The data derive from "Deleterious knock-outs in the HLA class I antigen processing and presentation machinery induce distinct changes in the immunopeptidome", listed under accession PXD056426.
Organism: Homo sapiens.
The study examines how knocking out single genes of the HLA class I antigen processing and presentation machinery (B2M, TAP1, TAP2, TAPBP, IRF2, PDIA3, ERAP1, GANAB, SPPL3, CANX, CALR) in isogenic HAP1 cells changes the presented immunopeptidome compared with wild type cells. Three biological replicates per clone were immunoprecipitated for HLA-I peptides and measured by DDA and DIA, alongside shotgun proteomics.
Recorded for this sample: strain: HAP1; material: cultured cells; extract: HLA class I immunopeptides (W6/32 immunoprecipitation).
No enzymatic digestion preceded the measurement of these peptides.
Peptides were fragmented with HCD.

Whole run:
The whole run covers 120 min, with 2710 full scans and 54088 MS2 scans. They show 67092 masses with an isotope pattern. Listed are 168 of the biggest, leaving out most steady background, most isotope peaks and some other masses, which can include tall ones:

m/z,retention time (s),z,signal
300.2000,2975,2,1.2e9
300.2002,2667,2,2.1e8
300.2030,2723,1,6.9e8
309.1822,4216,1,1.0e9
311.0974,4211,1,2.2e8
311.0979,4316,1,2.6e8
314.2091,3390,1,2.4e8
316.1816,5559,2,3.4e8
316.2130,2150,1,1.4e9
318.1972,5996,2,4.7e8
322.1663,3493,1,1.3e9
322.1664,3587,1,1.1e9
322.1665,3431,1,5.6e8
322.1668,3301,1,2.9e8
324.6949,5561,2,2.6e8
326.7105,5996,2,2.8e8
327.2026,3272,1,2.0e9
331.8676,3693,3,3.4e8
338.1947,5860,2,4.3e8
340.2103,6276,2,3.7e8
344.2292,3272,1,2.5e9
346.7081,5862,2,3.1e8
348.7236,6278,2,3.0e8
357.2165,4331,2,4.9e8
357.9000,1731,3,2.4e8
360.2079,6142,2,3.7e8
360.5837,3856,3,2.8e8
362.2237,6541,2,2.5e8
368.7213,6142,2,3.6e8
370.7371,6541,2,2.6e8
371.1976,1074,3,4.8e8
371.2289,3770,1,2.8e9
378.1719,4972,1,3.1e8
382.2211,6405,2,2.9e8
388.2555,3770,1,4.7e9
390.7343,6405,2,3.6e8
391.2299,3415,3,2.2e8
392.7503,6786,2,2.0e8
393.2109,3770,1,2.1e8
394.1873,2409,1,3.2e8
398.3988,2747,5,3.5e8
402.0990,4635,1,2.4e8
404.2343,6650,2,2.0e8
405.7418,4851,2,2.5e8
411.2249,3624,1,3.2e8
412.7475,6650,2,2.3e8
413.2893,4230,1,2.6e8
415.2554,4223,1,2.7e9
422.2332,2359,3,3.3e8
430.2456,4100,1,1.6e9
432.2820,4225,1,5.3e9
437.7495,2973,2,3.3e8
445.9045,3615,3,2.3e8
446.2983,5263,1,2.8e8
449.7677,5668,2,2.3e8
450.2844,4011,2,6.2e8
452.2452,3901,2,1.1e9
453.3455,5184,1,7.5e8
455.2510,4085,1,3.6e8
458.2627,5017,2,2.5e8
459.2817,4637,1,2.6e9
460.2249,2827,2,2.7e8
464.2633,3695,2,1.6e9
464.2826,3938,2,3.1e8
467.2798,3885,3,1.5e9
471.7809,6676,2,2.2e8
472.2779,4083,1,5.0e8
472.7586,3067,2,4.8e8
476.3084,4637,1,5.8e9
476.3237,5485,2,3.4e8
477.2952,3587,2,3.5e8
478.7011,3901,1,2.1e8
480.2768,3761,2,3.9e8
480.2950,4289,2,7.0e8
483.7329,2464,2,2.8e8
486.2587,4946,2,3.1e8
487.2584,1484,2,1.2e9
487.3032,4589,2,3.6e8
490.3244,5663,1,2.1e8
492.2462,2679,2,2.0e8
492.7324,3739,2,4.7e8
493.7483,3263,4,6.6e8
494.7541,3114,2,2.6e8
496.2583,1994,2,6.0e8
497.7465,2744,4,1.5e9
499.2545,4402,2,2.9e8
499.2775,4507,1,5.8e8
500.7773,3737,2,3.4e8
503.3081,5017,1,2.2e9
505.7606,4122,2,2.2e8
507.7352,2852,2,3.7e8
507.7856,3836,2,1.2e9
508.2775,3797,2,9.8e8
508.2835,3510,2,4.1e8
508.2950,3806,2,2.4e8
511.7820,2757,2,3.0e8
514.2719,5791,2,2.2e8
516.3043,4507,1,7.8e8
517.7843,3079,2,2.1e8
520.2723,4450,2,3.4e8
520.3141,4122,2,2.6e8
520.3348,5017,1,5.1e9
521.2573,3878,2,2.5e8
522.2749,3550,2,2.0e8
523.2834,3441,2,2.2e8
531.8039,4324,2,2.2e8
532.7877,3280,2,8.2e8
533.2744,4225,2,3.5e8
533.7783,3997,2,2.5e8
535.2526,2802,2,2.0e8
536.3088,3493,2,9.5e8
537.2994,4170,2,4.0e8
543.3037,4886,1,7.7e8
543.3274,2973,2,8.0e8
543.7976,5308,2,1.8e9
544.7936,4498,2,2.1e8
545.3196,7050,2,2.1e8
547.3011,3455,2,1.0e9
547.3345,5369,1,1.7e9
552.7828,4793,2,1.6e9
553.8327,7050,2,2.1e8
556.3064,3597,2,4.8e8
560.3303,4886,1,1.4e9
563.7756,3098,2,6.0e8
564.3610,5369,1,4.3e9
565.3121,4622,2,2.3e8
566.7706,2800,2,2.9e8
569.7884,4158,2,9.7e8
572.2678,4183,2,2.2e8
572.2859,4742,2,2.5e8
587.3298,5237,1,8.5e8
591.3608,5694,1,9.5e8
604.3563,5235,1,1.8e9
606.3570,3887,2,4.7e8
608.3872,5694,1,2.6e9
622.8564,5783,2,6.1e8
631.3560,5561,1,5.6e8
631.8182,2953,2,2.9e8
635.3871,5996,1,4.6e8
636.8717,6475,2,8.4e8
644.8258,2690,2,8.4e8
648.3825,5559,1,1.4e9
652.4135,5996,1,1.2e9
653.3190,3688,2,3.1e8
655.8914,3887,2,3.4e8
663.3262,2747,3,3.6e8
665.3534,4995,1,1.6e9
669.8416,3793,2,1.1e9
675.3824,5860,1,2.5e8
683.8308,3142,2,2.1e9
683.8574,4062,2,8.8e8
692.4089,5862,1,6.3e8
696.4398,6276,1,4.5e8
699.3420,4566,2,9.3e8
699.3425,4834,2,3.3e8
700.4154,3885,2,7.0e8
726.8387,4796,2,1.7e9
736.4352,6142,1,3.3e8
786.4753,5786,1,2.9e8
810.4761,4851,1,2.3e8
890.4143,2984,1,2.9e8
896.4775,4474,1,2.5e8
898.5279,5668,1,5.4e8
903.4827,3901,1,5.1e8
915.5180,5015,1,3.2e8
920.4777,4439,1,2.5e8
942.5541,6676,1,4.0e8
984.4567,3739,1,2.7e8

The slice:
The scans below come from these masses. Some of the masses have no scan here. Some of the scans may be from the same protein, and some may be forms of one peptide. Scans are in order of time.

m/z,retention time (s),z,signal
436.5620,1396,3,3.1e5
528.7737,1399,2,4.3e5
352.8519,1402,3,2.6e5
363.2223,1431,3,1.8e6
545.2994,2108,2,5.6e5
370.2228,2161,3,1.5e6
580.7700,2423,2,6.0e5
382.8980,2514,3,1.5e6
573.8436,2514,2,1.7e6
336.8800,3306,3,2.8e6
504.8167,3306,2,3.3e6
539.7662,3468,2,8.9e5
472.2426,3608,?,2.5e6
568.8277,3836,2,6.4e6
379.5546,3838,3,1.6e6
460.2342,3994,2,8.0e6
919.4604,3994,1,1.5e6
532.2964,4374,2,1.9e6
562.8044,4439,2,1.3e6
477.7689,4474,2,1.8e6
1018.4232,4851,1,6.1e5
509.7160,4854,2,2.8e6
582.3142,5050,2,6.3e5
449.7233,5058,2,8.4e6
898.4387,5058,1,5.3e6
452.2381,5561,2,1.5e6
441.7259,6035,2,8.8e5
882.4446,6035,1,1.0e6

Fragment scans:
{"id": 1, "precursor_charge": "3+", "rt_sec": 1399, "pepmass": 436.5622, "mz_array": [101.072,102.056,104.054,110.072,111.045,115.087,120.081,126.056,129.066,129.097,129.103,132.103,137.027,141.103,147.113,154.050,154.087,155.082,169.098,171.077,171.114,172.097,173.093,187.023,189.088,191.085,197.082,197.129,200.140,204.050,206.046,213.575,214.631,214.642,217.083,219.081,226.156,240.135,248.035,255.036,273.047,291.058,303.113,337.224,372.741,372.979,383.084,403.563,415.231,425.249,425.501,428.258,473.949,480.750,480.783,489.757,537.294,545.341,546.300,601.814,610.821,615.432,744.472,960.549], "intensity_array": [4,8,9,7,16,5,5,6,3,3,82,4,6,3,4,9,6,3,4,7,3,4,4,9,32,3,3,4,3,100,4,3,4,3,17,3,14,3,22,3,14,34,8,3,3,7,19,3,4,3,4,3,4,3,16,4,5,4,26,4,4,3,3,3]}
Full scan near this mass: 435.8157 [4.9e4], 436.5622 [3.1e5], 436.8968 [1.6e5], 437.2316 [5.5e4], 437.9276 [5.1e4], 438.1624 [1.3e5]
Interpreted peaks:
y1 +L 132.103
y5 615.432
y6 +E 744.472
y6++ 372.741
y8 +SE 960.549
y8++ 480.783
y9++ +M 546.300
y10++ +E 610.821
b2 +SE 217.083
y7-H2O++ 428.258
y9-H2O++ 537.294
y10-H2O++ 601.814
a2 189.088
immonium E 102.056
immonium M 104.054
Assignment: SEMSEEKRAKL
Certainty: 99%
From: U2 snRNP-associated SURP motif-containing protein (U2SURP, O15042)

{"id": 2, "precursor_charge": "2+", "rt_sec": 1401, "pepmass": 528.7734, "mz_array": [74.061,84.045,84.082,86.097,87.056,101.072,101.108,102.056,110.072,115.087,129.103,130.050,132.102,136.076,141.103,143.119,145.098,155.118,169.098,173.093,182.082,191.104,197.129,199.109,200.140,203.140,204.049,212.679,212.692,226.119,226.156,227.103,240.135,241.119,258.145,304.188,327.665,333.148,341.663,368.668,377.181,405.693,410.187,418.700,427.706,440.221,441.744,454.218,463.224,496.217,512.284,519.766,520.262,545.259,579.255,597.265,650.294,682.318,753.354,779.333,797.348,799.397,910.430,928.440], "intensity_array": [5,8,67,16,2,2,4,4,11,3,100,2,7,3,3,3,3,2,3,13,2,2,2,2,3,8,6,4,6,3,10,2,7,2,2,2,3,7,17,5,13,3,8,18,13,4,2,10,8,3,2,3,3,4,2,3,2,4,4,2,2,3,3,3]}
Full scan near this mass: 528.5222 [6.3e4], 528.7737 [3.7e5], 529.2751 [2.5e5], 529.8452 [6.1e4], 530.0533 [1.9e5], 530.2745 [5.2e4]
Interpreted peaks:
y1 +L 132.102
y2 +A 203.140
y3 +T 304.188
y5 +HA 512.284
y8 +ATD 799.397
y9 +E 928.440
b2 +KE 258.145
b5 +ATD 545.259
b6 +H 682.318
b6++ 341.663
b7 +A 753.354
b7++ 377.181
b8++ +T 427.706
b9++ +A 463.224
y9-H2O 910.430
b2-H2O 240.135
b2-NH3 241.119
b6-NH3++ 333.148
b7-NH3++ 368.668
b8-H2O++ 418.700
b9-H2O++ 454.218
a1 101.108
precursor-H2O++ 519.766
precursor-NH3++ 520.262
immonium T 74.061
immonium E-H2O 84.045
immonium K-NH3 84.082
immonium L/I 86.097
immonium E 102.056
immonium H 110.072
Assignment: KEATDHATAL
Certainty: 99%
From: Kazrin (KAZN, Q674X7)

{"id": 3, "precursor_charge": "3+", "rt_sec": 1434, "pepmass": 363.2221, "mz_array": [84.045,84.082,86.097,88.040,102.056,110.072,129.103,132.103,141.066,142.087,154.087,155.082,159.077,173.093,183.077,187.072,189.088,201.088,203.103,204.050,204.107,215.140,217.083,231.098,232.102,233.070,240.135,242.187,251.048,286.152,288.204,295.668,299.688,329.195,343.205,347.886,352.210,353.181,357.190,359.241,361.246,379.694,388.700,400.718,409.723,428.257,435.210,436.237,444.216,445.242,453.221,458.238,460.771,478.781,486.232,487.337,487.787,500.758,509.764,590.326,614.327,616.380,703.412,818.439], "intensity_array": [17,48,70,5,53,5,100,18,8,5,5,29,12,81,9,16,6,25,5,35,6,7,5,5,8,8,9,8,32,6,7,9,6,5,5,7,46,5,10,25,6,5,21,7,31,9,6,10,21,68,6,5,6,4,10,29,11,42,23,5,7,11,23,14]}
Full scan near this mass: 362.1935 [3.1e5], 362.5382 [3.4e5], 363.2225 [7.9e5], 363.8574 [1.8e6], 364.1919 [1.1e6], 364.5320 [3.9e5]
Interpreted peaks:
y1 +L 132.103
y3 +KT 361.246
b2 +RE 286.152
b3 +A 357.190
b4 +E 486.232
b5 +K 614.327
b7++ +IK 428.257
b8++ +T 478.781
y2-H2O 215.140
a3 329.195
a4 458.238
immonium E-H2O 84.045
immonium K-NH3 84.082
immonium L/I 86.097
immonium E 102.056
Assignment: REAEKIKTL
Certainty: 90%
From: S1 RNA-binding domain-containing protein 1 (SRBD1, Q8N5C6)
Apparently also in the isolation window: AEADSEKARL, charge 3, m/z 363.86; its peaks: b2 201.088, y2 288.204, y3 359.241, y4 487.337, y5 616.380, y6 703.412, y7 818.439

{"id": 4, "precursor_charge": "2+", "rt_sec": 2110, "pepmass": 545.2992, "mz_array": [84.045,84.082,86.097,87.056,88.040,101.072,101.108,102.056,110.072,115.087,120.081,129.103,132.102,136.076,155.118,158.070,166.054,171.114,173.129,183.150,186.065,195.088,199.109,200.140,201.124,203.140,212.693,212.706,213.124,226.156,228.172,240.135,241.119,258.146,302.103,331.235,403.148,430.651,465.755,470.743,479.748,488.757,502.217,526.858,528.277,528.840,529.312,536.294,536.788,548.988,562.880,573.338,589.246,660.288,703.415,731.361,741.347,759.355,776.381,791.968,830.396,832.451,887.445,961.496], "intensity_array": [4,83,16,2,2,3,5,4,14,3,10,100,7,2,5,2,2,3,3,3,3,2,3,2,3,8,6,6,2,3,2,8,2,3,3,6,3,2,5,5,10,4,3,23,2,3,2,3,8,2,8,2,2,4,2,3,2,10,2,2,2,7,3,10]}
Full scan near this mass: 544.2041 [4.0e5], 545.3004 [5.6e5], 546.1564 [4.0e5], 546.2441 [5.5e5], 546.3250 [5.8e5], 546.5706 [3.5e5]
Interpreted peaks:
y1 +L 132.102
y2 +A 203.140
y3 +K 331.235
y8 832.451
y9 +E 961.496
b2 +KE 258.146
b5 +SED 589.246
b6 +A 660.288
b7 +V 759.355
b8 +K 887.445
b9++ +A 479.748
b2-H2O 240.135
b2-NH3 241.119
b7-H2O 741.347
b9-H2O++ 470.743
a1 101.108
a7 731.361
precursor-H2O++ 536.294
precursor-NH3++ 536.788
int. SEDA 403.148
immonium E-H2O 84.045
immonium K-NH3 84.082
immonium L/I 86.097
immonium D 88.040
immonium E 102.056
Assignment: KESEDAVKAL
Certainty: 90%
From: Kazrin (KAZN, Q674X7)

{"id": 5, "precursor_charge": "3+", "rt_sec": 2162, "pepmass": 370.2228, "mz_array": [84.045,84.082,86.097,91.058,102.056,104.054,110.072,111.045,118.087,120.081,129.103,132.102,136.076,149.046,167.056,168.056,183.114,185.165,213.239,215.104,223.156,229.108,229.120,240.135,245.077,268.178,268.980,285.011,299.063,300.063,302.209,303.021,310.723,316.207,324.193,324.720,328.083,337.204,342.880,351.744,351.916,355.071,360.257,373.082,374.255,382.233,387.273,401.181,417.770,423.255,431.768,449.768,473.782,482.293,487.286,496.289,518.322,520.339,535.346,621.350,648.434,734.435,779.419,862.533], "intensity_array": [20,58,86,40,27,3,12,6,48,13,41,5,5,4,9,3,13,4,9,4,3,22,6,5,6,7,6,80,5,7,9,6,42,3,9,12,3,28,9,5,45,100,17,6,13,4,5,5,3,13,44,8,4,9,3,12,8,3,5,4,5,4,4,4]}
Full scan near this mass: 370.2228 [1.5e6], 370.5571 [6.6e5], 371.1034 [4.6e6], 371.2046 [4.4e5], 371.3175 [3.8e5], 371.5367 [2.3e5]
Interpreted peaks:
y1 +V 118.087
b4 535.346
b4++ 268.178
b5 +I 648.434
b5++ 324.720
b6++ +V 374.255
b7 +D 862.533
b7++ 431.768
b8++ +E 496.289
y2-H2O 229.120
b4-NH3 518.322
b5-NH3++ 316.207
b7-NH3++ 423.255
b8-H2O++ 487.286
int. LRHI 520.339
immonium E-H2O 84.045
immonium K-NH3 84.082
immonium L/I 86.097
immonium E 102.056
immonium H 110.072
Assignment: KLRHIVDEV
Certainty: 99%
From: 116 kDa U5 small nuclear ribonucleoprotein component (EFTUD2, Q15029)

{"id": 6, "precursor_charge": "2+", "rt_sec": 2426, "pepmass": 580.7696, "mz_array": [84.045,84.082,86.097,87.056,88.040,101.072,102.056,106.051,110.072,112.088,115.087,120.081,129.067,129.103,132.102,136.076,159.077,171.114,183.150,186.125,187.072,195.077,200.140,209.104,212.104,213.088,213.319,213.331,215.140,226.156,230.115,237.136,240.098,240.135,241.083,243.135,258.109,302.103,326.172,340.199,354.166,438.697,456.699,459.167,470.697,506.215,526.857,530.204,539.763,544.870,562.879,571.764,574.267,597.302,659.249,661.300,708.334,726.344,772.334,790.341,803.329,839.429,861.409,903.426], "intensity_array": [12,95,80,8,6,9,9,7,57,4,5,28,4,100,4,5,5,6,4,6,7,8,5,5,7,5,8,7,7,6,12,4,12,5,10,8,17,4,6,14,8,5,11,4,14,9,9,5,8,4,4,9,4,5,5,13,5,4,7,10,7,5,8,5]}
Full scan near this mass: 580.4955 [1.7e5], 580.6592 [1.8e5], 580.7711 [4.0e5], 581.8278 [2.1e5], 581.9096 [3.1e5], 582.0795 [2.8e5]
Interpreted peaks:
y1 +L 132.102
y3 +HA 340.199
y5 +SM(ox) 574.267
y6 +S 661.300
y7 +E 790.341
y8 +I 903.426
b2 +QE 258.109
y6-CH4SO 597.302
y7-CH4SO 726.344
y7-H2O 772.334
y8-CH4SO 839.429
b2-H2O 240.098
b2-NH3 241.083
b3-NH3 354.166
b7-H2O 803.329
b8-H2O++ 470.697
b9-H2O++ 506.215
a1 101.072
a2 230.115
precursor-H2O++ 571.764
int. SSM(ox)H 459.167
immonium E-H2O 84.045
immonium L/I 86.097
immonium E 102.056
immonium H 110.072
Assignment: QEIESSM(ox)HAL
Certainty: 99%
From: Intron Large complex component GCFC2 (GCFC2, P16383)

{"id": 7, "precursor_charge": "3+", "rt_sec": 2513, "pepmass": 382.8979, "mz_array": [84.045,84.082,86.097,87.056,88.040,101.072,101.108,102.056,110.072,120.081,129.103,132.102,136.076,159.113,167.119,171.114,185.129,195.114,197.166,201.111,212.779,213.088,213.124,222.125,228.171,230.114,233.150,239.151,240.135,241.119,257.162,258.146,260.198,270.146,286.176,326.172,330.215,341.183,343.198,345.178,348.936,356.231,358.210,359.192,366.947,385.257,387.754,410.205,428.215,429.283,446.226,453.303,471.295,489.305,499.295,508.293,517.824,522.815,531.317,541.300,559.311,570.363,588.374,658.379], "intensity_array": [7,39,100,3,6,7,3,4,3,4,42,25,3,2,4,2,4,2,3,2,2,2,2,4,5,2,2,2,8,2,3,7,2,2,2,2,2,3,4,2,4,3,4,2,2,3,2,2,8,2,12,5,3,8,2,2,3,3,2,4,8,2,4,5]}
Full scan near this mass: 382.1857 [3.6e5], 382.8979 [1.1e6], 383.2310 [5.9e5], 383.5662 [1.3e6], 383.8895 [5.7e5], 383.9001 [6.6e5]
Interpreted peaks:
y1 +L 132.102
y2 +T 233.150
y4 +KQ 489.305
y5 +V 588.374
b2 +KE 258.146
b3 +T 359.192
b4 +S 446.226
b5 +L 559.311
b6 +V 658.379
b9++ +KQT 508.293
y3-H2O 343.198
y4-H2O 471.295
y5-H2O 570.363
y5-NH3++ 286.176
b2-H2O 240.135
b2-NH3 241.119
b3-H2O 341.183
b4-H2O 428.215
b5-H2O 541.300
b9-H2O++ 499.295
a1 101.108
a5 531.317
int. VK 228.171
int. QT 230.114
int. KQ 257.162
int. VKQ 356.231
int. KQT 358.210
immonium E-H2O 84.045
immonium K-NH3 84.082
immonium L/I 86.097
immonium Q 101.072
immonium E 102.056
Assignment: KETSLVKQTL
Certainty: 99%
From: Centrosomal protein of 170 kDa (CEP170, Q5SW79)

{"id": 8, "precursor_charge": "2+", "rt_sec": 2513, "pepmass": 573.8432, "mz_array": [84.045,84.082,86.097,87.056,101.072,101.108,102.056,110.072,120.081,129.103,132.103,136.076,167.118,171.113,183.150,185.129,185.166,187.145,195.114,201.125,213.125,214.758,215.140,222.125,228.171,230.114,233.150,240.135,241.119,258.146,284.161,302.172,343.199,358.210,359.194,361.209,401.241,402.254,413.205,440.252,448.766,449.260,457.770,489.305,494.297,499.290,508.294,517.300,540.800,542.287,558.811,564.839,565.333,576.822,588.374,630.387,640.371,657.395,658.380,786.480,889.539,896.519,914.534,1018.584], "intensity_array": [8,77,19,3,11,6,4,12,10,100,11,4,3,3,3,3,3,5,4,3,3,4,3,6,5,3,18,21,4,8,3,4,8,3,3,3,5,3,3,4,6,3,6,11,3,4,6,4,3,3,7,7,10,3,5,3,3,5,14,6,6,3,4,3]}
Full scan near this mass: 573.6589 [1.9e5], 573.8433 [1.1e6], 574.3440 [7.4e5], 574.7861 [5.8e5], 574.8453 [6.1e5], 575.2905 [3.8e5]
The same neutral mass as scan 7, at another charge and at about the same time. Recurring here: scan 7's b2, b3, b6, b9++, y1, y2, y4 and y5.
Interpreted peaks:
y1 +L 132.103
y2 +T 233.150
y3 +Q 361.209
y4 +K 489.305
y5 +V 588.374
y8 +TSL 889.539
y9 +E 1018.584
b2 +KE 258.146
b3 +T 359.194
b6 +SLV 658.380
b7 +K 786.480
b8 +Q 914.534
b8++ 457.770
b9++ +T 508.294
y2-H2O 215.140
y3-H2O 343.199
b2-H2O 240.135
b2-NH3 241.119
b5-NH3 542.287
b6-H2O 640.371
b8-H2O 896.519
b8-H2O++ 448.766
b8-NH3++ 449.260
b9-H2O++ 499.290
a1 101.108
a6 630.387
precursor-H2O++ 564.839
precursor-NH3++ 565.333
int. TSL-H2O 284.161
int. TSL 302.172
int. KQT 358.210
int. TSLV 401.241
immonium E-H2O 84.045
immonium K-NH3 84.082
immonium L/I 86.097
immonium Q 101.072
immonium E 102.056
Assignment: KETSLVKQTL
Certainty: 99%
From: Centrosomal protein of 170 kDa (CEP170, Q5SW79)

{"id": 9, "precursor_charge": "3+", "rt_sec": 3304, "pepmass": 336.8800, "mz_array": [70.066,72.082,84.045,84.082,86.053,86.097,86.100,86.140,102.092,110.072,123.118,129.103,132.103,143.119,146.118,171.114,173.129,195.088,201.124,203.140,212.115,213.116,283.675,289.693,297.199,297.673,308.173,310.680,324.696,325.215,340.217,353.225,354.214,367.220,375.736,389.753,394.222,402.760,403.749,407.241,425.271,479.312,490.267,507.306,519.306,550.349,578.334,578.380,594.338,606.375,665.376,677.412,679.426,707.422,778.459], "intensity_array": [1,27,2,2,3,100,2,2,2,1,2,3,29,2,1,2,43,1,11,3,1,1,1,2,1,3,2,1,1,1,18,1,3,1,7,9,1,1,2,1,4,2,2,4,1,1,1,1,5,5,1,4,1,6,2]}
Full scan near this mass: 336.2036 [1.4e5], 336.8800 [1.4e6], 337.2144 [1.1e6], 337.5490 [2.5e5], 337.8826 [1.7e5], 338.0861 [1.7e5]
Interpreted peaks:
y1 +L 132.103
y2 +A 203.140
b2 +SL 201.124
b6 594.338
b6++ 297.673
b7 +I 707.422
b7++ 354.214
b8++ +V 403.749
b5-H2O 519.306
a2 173.129
a7 679.426
int. GI-CO 143.119
int. GI 171.114
int. HG 195.088
int. HGI 308.173
int. AKHG 394.222
int. HGIV 407.241
immonium V 72.082
immonium K-NH3 84.082
immonium L/I 86.097
immonium H 110.072
Assignment: SLAKHGIVAL
Certainty: 95%
From: T-complex protein 1 subunit zeta-2 (CCT6B, Q92526)

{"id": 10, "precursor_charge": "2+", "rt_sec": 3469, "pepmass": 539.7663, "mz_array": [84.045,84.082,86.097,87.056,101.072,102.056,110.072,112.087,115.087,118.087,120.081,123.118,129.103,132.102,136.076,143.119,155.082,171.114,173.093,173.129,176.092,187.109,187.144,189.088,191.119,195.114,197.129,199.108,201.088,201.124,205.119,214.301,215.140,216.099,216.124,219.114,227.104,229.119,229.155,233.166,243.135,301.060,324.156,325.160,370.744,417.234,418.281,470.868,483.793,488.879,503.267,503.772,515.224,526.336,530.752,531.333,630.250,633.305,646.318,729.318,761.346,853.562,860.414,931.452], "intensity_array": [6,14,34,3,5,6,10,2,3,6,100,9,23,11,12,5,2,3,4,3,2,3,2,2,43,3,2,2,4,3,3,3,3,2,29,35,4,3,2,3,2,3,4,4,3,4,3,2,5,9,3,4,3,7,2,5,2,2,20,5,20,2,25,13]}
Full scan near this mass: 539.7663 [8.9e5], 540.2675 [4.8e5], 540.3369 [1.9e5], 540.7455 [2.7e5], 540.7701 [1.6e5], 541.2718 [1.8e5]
Interpreted peaks:
y1 +L 132.102
y5 646.318
y6 +D 761.346
y7 +V 860.414
y8 +A 931.452
b2 +FA 219.114
y2-H2O 229.119
a2 191.119
int. AV-CO 143.119
int. AV 171.114
int. DNRE 515.224
immonium E-H2O 84.045
immonium L/I 86.097
immonium N 87.056
immonium E 102.056
immonium R-NH3 112.087
immonium F 120.081
Assignment: FAVDNREDL
Certainty: 99%
From: Rhotekin-2 (RTKN2, Q8IZC4)

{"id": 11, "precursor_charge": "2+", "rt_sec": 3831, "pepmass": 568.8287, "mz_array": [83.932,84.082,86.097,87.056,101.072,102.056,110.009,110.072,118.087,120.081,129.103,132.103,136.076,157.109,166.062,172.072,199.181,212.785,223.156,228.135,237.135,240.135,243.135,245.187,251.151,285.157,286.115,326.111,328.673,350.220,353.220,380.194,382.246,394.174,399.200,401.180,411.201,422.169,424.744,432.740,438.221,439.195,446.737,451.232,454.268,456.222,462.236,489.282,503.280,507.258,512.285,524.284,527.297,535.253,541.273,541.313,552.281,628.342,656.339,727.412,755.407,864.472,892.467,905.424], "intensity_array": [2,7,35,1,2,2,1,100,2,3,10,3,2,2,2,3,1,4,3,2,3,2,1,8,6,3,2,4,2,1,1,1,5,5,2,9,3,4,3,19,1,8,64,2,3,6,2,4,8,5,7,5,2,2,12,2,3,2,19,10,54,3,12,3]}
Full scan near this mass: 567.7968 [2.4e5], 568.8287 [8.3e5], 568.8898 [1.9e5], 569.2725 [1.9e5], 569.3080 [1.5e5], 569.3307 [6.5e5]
Interpreted peaks:
y1 +L 132.103
y2 +L 245.187
y3 +H 382.246
b4 527.297
b5 +E 656.339
b5++ 328.673
b6 +V 755.407
b7 +H 892.467
b7++ 446.737
b8++ +L 503.280
b7-NH3++ 438.221
a5 628.342
a6 727.412
a7 864.472
int. HL-CO 223.156
int. VH 237.135
int. HL 251.151
int. VHL 350.220
immonium L/I 86.097
immonium Q 101.072
immonium E 102.056
immonium H 110.072
Assignment: RLQEEVHLL
Certainty: 99%
From: Kazrin (KAZN, Q674X7)

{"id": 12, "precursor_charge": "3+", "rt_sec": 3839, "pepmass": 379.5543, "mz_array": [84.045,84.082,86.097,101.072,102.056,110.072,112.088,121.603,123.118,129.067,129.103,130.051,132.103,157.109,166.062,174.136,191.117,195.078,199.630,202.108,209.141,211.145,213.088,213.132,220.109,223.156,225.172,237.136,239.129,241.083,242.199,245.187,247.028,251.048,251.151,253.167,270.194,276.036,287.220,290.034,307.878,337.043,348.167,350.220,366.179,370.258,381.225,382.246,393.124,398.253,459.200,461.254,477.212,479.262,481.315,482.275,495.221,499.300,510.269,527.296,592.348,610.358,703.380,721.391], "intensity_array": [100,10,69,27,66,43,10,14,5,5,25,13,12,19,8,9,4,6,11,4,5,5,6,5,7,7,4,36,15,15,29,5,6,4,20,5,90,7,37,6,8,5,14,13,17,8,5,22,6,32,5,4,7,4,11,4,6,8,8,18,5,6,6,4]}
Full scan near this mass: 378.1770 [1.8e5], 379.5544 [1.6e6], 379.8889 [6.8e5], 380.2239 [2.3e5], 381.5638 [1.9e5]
The same neutral mass as scan 11, in a different charge state and at about the same time. Shared peaks include scan 11's b4, y1, y2 and y3.
Interpreted peaks:
y1 +L 132.103
y2 +L 245.187
y3 +H 382.246
y4 +V 481.315
y5 +E 610.358
b2 +RL 270.194
b3 +Q 398.253
b3++ 199.630
b4 +E 527.296
y5-H2O 592.348
y6-H2O 721.391
b2-NH3 253.167
b3-NH3 381.225
b3-NH3++ 191.117
b4-NH3 510.269
a2 242.199
a3 370.258
a4 499.300
int. EVH-H2O 348.167
int. VHL 350.220
int. EVH 366.179
int. EVHL 479.262
int. EEVH 495.221
immonium E-H2O 84.045
immonium L/I 86.097
immonium Q 101.072
immonium E 102.056
immonium H 110.072
immonium R-NH3 112.088
Assignment: RLQEEVHLL
Certainty: 95%
From: Kazrin (KAZN, Q674X7)

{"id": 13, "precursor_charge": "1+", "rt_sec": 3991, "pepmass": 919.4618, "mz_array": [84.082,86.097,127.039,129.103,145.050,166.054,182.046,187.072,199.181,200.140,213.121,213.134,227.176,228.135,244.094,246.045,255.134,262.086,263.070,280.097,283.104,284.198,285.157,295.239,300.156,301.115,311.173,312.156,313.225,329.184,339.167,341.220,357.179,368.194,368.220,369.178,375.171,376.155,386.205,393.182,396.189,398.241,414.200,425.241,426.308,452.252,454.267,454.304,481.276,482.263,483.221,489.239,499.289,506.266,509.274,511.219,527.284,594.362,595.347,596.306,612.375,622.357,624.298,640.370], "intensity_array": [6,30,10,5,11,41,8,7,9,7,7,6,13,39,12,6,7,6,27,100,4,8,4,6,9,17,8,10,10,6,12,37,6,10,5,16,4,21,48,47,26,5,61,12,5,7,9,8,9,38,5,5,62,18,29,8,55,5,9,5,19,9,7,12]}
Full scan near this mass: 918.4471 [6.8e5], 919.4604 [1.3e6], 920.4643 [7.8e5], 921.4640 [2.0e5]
Interpreted peaks:
y1 +M(ox) 166.054
y2 +N 280.097
y3 +I 393.182
y4 +I 506.266
b2 +GE 187.072
b3 +G 244.094
b4 +G 301.115
b5 +I 414.200
b6 +I 527.284
b7 +I 640.370
y2-H2O 262.086
y3-CH4SO 329.184
y3-H2O 375.171
y4-NH3 489.239
b4-H2O 283.104
b5-H2O 396.189
b6-H2O 509.274
b7-H2O 622.357
a5 386.205
a6 499.289
a7 612.375
int. II-CO 199.181
int. IN-CO 200.140
int. II 227.176
int. IN 228.135
int. GII 284.198
int. IIN 341.220
int. EGGI 357.179
int. IIIN 454.304
immonium L/I 86.097
Assignment: GEGGIIINM(ox)
Certainty: 99%
From: 15-hydroxyprostaglandin dehydrogenase [NAD(+)] (HPGD, P15428)

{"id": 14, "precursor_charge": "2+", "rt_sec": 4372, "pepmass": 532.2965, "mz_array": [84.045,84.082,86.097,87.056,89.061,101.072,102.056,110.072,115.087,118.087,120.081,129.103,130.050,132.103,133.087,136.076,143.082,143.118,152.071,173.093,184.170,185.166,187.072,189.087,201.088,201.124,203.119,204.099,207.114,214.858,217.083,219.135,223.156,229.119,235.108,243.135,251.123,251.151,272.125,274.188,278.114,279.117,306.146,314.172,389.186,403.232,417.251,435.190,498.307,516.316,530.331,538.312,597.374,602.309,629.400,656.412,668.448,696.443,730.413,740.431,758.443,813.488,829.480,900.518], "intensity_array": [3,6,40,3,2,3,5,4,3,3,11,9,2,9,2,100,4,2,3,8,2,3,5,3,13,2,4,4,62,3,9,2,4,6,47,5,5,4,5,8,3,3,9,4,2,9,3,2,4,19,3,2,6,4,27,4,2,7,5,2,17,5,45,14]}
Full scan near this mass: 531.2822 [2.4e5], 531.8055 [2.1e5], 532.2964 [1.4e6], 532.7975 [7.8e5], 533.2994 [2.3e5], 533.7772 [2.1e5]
Interpreted peaks:
y1 +V 118.087
y2 +R 274.188
y3 +E 403.232
y4 +I 516.316
y5 +L 629.400
y6 +E 758.443
y7 +A 829.480
y8 +A 900.518
b2 +YA 235.108
b3 +A 306.146
b4 +E 435.190
y4-H2O 498.307
y6-H2O 740.431
a2 207.114
int. AA-CO 115.087
int. AA 143.082
int. AE-CO 173.093
int. AE 201.088
int. EL 243.135
int. AAE 272.125
int. AEL 314.172
immonium E-H2O 84.045
immonium L/I 86.097
immonium E 102.056
immonium Y 136.076
Assignment: YAAELIERV
Certainty: 99%
From: DDB1- and CUL4-associated factor 1 (DCAF1, Q9Y4B6)

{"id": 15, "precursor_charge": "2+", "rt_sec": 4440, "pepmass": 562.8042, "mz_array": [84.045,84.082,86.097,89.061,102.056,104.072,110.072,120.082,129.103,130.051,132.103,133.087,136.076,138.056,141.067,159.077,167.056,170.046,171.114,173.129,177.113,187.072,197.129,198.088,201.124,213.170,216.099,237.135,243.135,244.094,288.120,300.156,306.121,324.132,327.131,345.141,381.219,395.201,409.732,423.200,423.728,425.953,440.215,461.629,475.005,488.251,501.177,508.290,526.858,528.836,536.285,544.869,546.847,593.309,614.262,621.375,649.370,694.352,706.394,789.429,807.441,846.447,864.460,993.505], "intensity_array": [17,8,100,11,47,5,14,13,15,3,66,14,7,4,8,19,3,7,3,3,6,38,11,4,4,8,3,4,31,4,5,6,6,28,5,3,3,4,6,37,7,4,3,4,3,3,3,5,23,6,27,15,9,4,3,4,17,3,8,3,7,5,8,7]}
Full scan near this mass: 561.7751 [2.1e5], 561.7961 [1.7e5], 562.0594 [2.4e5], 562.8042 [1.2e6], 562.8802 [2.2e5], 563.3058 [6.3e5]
Interpreted peaks:
y1 +L 132.103
b2 +GE 187.072
b3 +H 324.132
b4 +V 423.200
b5 +I 536.285
b6 +L 649.370
b7 +G 706.394
b8 +T 807.441
b9 +G 864.460
b10 +E 993.505
y2-H2O 243.135
y3-H2O 300.156
b3-H2O 306.121
b8-H2O 789.429
b9-H2O 846.447
b9-H2O++ 423.728
b10-H2O++ 488.251
a2 159.077
a5 508.290
a6 621.375
int. LG 171.114
int. GTG-H2O 198.088
int. GTG 216.099
int. HV 237.135
int. TGE 288.120
int. GTGE 345.141
immonium E-H2O 84.045
immonium L/I 86.097
immonium E 102.056
immonium H 110.072
Assignment: GEHVILGTGEL
Certainty: 99%
From: 116 kDa U5 small nuclear ribonucleoprotein component (EFTUD2, Q15029)

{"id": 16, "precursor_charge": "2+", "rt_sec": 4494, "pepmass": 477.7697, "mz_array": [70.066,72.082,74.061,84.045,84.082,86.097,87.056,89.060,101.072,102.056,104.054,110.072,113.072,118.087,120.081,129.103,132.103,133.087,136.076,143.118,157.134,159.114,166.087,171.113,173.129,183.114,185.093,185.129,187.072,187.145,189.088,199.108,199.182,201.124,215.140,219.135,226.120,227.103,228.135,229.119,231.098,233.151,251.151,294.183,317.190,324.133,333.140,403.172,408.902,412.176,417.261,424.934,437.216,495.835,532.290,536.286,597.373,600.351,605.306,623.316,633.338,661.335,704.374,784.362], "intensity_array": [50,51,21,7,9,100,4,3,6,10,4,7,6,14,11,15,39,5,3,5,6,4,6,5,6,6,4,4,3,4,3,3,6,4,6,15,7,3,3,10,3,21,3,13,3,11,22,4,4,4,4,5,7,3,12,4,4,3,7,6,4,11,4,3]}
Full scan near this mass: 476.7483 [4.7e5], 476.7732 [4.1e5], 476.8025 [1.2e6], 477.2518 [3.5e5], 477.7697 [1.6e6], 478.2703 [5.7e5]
Interpreted peaks:
y1 +L 132.103
y2 +T 233.151
b2 +GE 187.072
b3 +H 324.133
b4 +L 437.216
b5 +V 536.286
b6 +S 623.316
y2-H2O 215.140
b6-H2O 605.306
b7-H2O 704.374
int. VT-CO 173.129
int. VT-H2O 183.114
int. VT 201.124
int. HL 251.151
immonium V 72.082
immonium T 74.061
immonium E-H2O 84.045
immonium L/I 86.097
immonium E 102.056
immonium H 110.072
Assignment: GEHLVSVTL
Certainty: 99%
From: E3 ubiquitin-protein ligase TRIM71 (TRIM71, Q2Q1W2)

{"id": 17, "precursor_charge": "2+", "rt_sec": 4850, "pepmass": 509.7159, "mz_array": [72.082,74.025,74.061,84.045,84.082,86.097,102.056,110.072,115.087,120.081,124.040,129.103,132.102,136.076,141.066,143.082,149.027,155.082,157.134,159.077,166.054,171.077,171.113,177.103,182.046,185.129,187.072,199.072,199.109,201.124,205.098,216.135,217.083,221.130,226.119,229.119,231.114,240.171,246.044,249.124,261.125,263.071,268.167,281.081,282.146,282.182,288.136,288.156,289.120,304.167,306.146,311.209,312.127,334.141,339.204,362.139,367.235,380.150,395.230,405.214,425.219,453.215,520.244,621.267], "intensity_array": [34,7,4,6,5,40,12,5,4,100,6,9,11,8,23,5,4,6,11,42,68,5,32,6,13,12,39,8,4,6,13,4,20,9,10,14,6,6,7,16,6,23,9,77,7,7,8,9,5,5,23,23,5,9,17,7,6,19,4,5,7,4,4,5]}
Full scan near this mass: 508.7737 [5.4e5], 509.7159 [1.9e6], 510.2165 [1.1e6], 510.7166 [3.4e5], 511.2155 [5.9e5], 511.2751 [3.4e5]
Interpreted peaks:
y1 +M(ox) 166.054
y2 +D 281.081
y3 +V 380.150
b2 +GE 187.072
b3 +F 334.141
y2-CH4SO 217.083
y2-H2O 263.071
y3-H2O 362.139
y5-CH4SO 520.244
b6-H2O 621.267
a2 159.077
a3 306.146
int. GF-CO 177.103
int. GF 205.098
int. FT-CO 221.130
int. FT-H2O 231.114
int. FT 249.124
int. GFV 304.167
int. TGFV 405.214
int. FTGF 453.215
immonium V 72.082
immonium T 74.061
immonium E-H2O 84.045
immonium E 102.056
immonium F 120.081
Assignment: GEFTGFVDM(ox)
Certainty: 99%
From: 116 kDa U5 small nuclear ribonucleoprotein component (EFTUD2, Q15029)

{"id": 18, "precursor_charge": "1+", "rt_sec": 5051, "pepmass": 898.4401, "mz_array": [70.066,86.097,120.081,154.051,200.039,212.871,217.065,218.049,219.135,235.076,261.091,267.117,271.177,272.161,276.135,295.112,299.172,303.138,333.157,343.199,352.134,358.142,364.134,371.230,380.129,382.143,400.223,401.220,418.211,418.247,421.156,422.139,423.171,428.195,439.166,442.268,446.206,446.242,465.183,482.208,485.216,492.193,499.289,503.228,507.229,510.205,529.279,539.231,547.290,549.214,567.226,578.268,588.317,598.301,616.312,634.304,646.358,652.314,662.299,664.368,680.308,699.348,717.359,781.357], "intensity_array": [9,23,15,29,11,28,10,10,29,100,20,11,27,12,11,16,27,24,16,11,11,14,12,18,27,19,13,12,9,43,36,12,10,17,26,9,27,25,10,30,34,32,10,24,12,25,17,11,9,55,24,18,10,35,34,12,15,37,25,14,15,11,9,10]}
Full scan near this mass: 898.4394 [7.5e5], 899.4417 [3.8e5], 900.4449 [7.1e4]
Interpreted peaks:
y2 +TV 219.135
y7 664.368
b2 +SM(ox) 235.076
b3 +F 382.143
b4 +G 439.166
b5 +A 510.205
b6 +G 567.226
b7 +L 680.308
b8 +T 781.357
y4-H2O 371.230
y5-H2O 442.268
y6-H2O 499.289
y7-H2O 646.358
b4-H2O 421.156
b5-CH4SO 446.206
b5-H2O 492.193
b6-CH4SO 503.228
b6-H2O 549.214
b7-CH4SO 616.312
b7-H2O 662.299
b8-CH4SO 717.359
a5 482.208
a6 539.231
a7 652.314
int. GLT 272.161
int. FGA 276.135
int. GAGL 299.172
int. FGAG 333.157
int. AGLT 343.199
int. M(ox)FG 352.134
int. M(ox)FGA 423.171
immonium L/I 86.097
immonium F 120.081
Assignment: SM(ox)FGAGLTV
Certainty: 99%
From: V-type proton ATPase 21 kDa proteolipid subunit c'' (ATP6V0B, Q99437)

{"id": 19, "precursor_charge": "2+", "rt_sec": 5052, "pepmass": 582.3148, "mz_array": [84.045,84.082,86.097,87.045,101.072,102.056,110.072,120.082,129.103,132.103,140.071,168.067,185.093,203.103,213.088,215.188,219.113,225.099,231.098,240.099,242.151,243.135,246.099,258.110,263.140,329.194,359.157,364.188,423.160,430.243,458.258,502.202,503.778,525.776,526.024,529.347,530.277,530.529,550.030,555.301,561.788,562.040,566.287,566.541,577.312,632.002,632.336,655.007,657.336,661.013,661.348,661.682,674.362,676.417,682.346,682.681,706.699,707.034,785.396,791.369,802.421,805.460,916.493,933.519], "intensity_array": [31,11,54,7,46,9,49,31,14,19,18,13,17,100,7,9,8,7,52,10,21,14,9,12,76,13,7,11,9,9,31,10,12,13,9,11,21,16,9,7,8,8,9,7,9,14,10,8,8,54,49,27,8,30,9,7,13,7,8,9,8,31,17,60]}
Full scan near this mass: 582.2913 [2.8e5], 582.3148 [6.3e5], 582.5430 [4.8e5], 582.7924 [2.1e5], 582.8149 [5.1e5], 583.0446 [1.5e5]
Interpreted peaks:
y1 +L 132.103
y4 +RIQ 529.347
y5 +F 676.417
y6 +E 805.460
y7 +Q 933.519
b2 +TE 231.098
b3 +Q 359.157
b6 +EFR 791.369
y2-H2O 242.151
y2-NH3 243.135
y7-NH3 916.493
y7-H2O++ 458.258
b2-H2O 213.088
a2 203.103
immonium E-H2O 84.045
immonium L/I 86.097
immonium Q 101.072
immonium E 102.056
immonium F 120.082
Assignment: TEQEFRIQL
Certainty: 90%
From: Eukaryotic translation initiation factor 3 subunit L (EIF3L, Q9Y262)

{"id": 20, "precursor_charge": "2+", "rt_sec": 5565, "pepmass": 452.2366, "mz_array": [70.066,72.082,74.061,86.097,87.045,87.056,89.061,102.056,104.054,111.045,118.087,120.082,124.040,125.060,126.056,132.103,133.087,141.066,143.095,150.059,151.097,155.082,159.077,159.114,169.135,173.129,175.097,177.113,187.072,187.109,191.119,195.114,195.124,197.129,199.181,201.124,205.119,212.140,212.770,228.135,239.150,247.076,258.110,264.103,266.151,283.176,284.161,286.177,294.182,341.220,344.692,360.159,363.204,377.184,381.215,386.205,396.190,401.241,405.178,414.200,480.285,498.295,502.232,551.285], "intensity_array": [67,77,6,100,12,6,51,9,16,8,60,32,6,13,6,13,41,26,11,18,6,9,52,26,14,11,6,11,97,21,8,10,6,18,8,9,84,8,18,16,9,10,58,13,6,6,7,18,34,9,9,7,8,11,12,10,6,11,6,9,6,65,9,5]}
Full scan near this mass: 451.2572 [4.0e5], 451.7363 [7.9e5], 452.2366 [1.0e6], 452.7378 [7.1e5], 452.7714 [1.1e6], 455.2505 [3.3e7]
Interpreted peaks:
y1 +M 150.059
y2 +N 264.103
y3 +I 377.184
b2 +TG 159.077
b5 +PTG 414.200
y2-NH3 247.076
y3-NH3 360.159
b2-H2O 141.066
b5-H2O 396.190
a1 74.061
a3 228.135
a5 386.205
int. LIN 341.220
immonium P 70.066
immonium L/I 86.097
immonium N 87.056
immonium M 104.054
Assignment: TGPTGLINM
Certainty: 60%
Other possibilities: GEGGIIINM, probability 25%; another sequence or form, probability 15%
More than one peptide fits the precursor and some of the fragments.
Apparently also in the isolation window: GEAFPPVSV, charge 2, m/z 451.74; its peaks: y1 118.087, b2 187.072, y2 205.119, b3 258.110, y4 401.241, b4 405.178, y5 498.295, b5 502.232

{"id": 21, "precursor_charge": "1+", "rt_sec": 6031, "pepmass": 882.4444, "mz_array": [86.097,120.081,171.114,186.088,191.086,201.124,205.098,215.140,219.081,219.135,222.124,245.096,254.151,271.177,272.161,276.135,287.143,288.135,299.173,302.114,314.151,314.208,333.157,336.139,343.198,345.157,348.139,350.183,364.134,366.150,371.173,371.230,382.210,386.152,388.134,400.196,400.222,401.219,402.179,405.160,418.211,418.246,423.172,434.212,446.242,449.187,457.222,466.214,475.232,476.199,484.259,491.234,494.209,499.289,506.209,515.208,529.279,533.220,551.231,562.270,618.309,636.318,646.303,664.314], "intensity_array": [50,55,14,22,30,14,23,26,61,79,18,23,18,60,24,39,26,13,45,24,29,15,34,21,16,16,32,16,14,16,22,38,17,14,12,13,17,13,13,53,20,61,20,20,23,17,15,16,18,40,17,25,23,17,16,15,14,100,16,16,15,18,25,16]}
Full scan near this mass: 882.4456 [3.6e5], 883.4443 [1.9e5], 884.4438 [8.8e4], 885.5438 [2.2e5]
Compared with scan 18, this peptide measures about 16.00 Da lighter. The peaks in common include that scan's y2. Moved by the same mass: scan 18's b2 to 219.081, b3 to 366.150, b4 to 423.172, b5 to 494.209, b6 to 551.231.
Interpreted peaks:
y2 +TV 219.135
b2 +SM 219.081
b3 +F 366.150
b4 +G 423.172
b5 +A 494.209
b6 +G 551.231
b7 +L 664.314
y2-H2O 201.124
y3-H2O 314.208
y4-H2O 371.230
y6-H2O 499.289
b4-H2O 405.160
b5-H2O 476.199
b6-H2O 533.220
b7-H2O 646.303
a2 191.086
a5 466.214
a7 636.318
int. GAG 186.088
int. GLT-H2O 254.151
int. GLT 272.161
int. FGA 276.135
int. GAGL 299.173
int. FGAG 333.157
int. MFG 336.139
int. AGLT 343.198
immonium L/I 86.097
immonium F 120.081
Assignment: SMFGAGLTV
Certainty: 99%
From: V-type proton ATPase 21 kDa proteolipid subunit c'' (ATP6V0B, Q99437)

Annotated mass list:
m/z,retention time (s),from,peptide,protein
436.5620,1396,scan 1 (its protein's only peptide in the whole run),SEMSEEKRAKL,U2SURP (rests on one peptide)
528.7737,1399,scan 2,KEATDHATAL,KAZN
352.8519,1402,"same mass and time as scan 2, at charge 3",KEATDHATAL,KAZN
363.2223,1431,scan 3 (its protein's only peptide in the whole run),REAEKIKTL,SRBD1 (rests on one peptide)
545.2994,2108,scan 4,KESEDAVKAL,KAZN
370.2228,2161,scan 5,KLRHIVDEV,EFTUD2
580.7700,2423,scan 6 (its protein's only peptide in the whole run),QEIESSM(ox)HAL,GCFC2 (rests on one peptide)
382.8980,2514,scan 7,KETSLVKQTL,CEP170
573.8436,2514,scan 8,KETSLVKQTL,CEP170
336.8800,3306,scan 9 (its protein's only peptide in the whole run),SLAKHGIVAL,CCT6B (rests on one peptide)
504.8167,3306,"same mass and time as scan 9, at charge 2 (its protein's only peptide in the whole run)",SLAKHGIVAL,CCT6B (rests on one peptide)
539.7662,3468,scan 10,FAVDNREDL,RTKN2
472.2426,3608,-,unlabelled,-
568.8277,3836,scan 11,RLQEEVHLL,KAZN
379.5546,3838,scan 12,RLQEEVHLL,KAZN
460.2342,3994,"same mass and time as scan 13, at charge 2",GEGGIIINM(ox),HPGD
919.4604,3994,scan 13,GEGGIIINM(ox),HPGD
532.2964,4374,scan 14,YAAELIERV,DCAF1
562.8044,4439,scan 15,GEHVILGTGEL,EFTUD2
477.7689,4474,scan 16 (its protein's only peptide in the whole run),GEHLVSVTL,TRIM71 (rests on one peptide)
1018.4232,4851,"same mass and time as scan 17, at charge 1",GEFTGFVDM(ox),EFTUD2
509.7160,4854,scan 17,GEFTGFVDM(ox),EFTUD2
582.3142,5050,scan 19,TEQEFRIQL,EIF3L
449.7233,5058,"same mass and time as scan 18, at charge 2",SM(ox)FGAGLTV,ATP6V0B
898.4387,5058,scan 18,SM(ox)FGAGLTV,ATP6V0B
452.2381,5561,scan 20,TGPTGLINM (uncertain),-
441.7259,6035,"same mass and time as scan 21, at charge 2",SMFGAGLTV,ATP6V0B
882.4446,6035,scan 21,SMFGAGLTV,ATP6V0B

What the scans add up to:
- Scans 2, 4, 11 and 12: 3 peptides of Kazrin (KAZN, Q674X7). These scans cover residues 84-92, 185-194 and 213-222 of its 775 residues.
- Scans 5, 15 and 17: 3 peptides of 116 kDa U5 small nuclear ribonucleoprotein component (EFTUD2, Q15029). These scans cover residues 277-285, 425-433 and 625-635 of its 972 residues.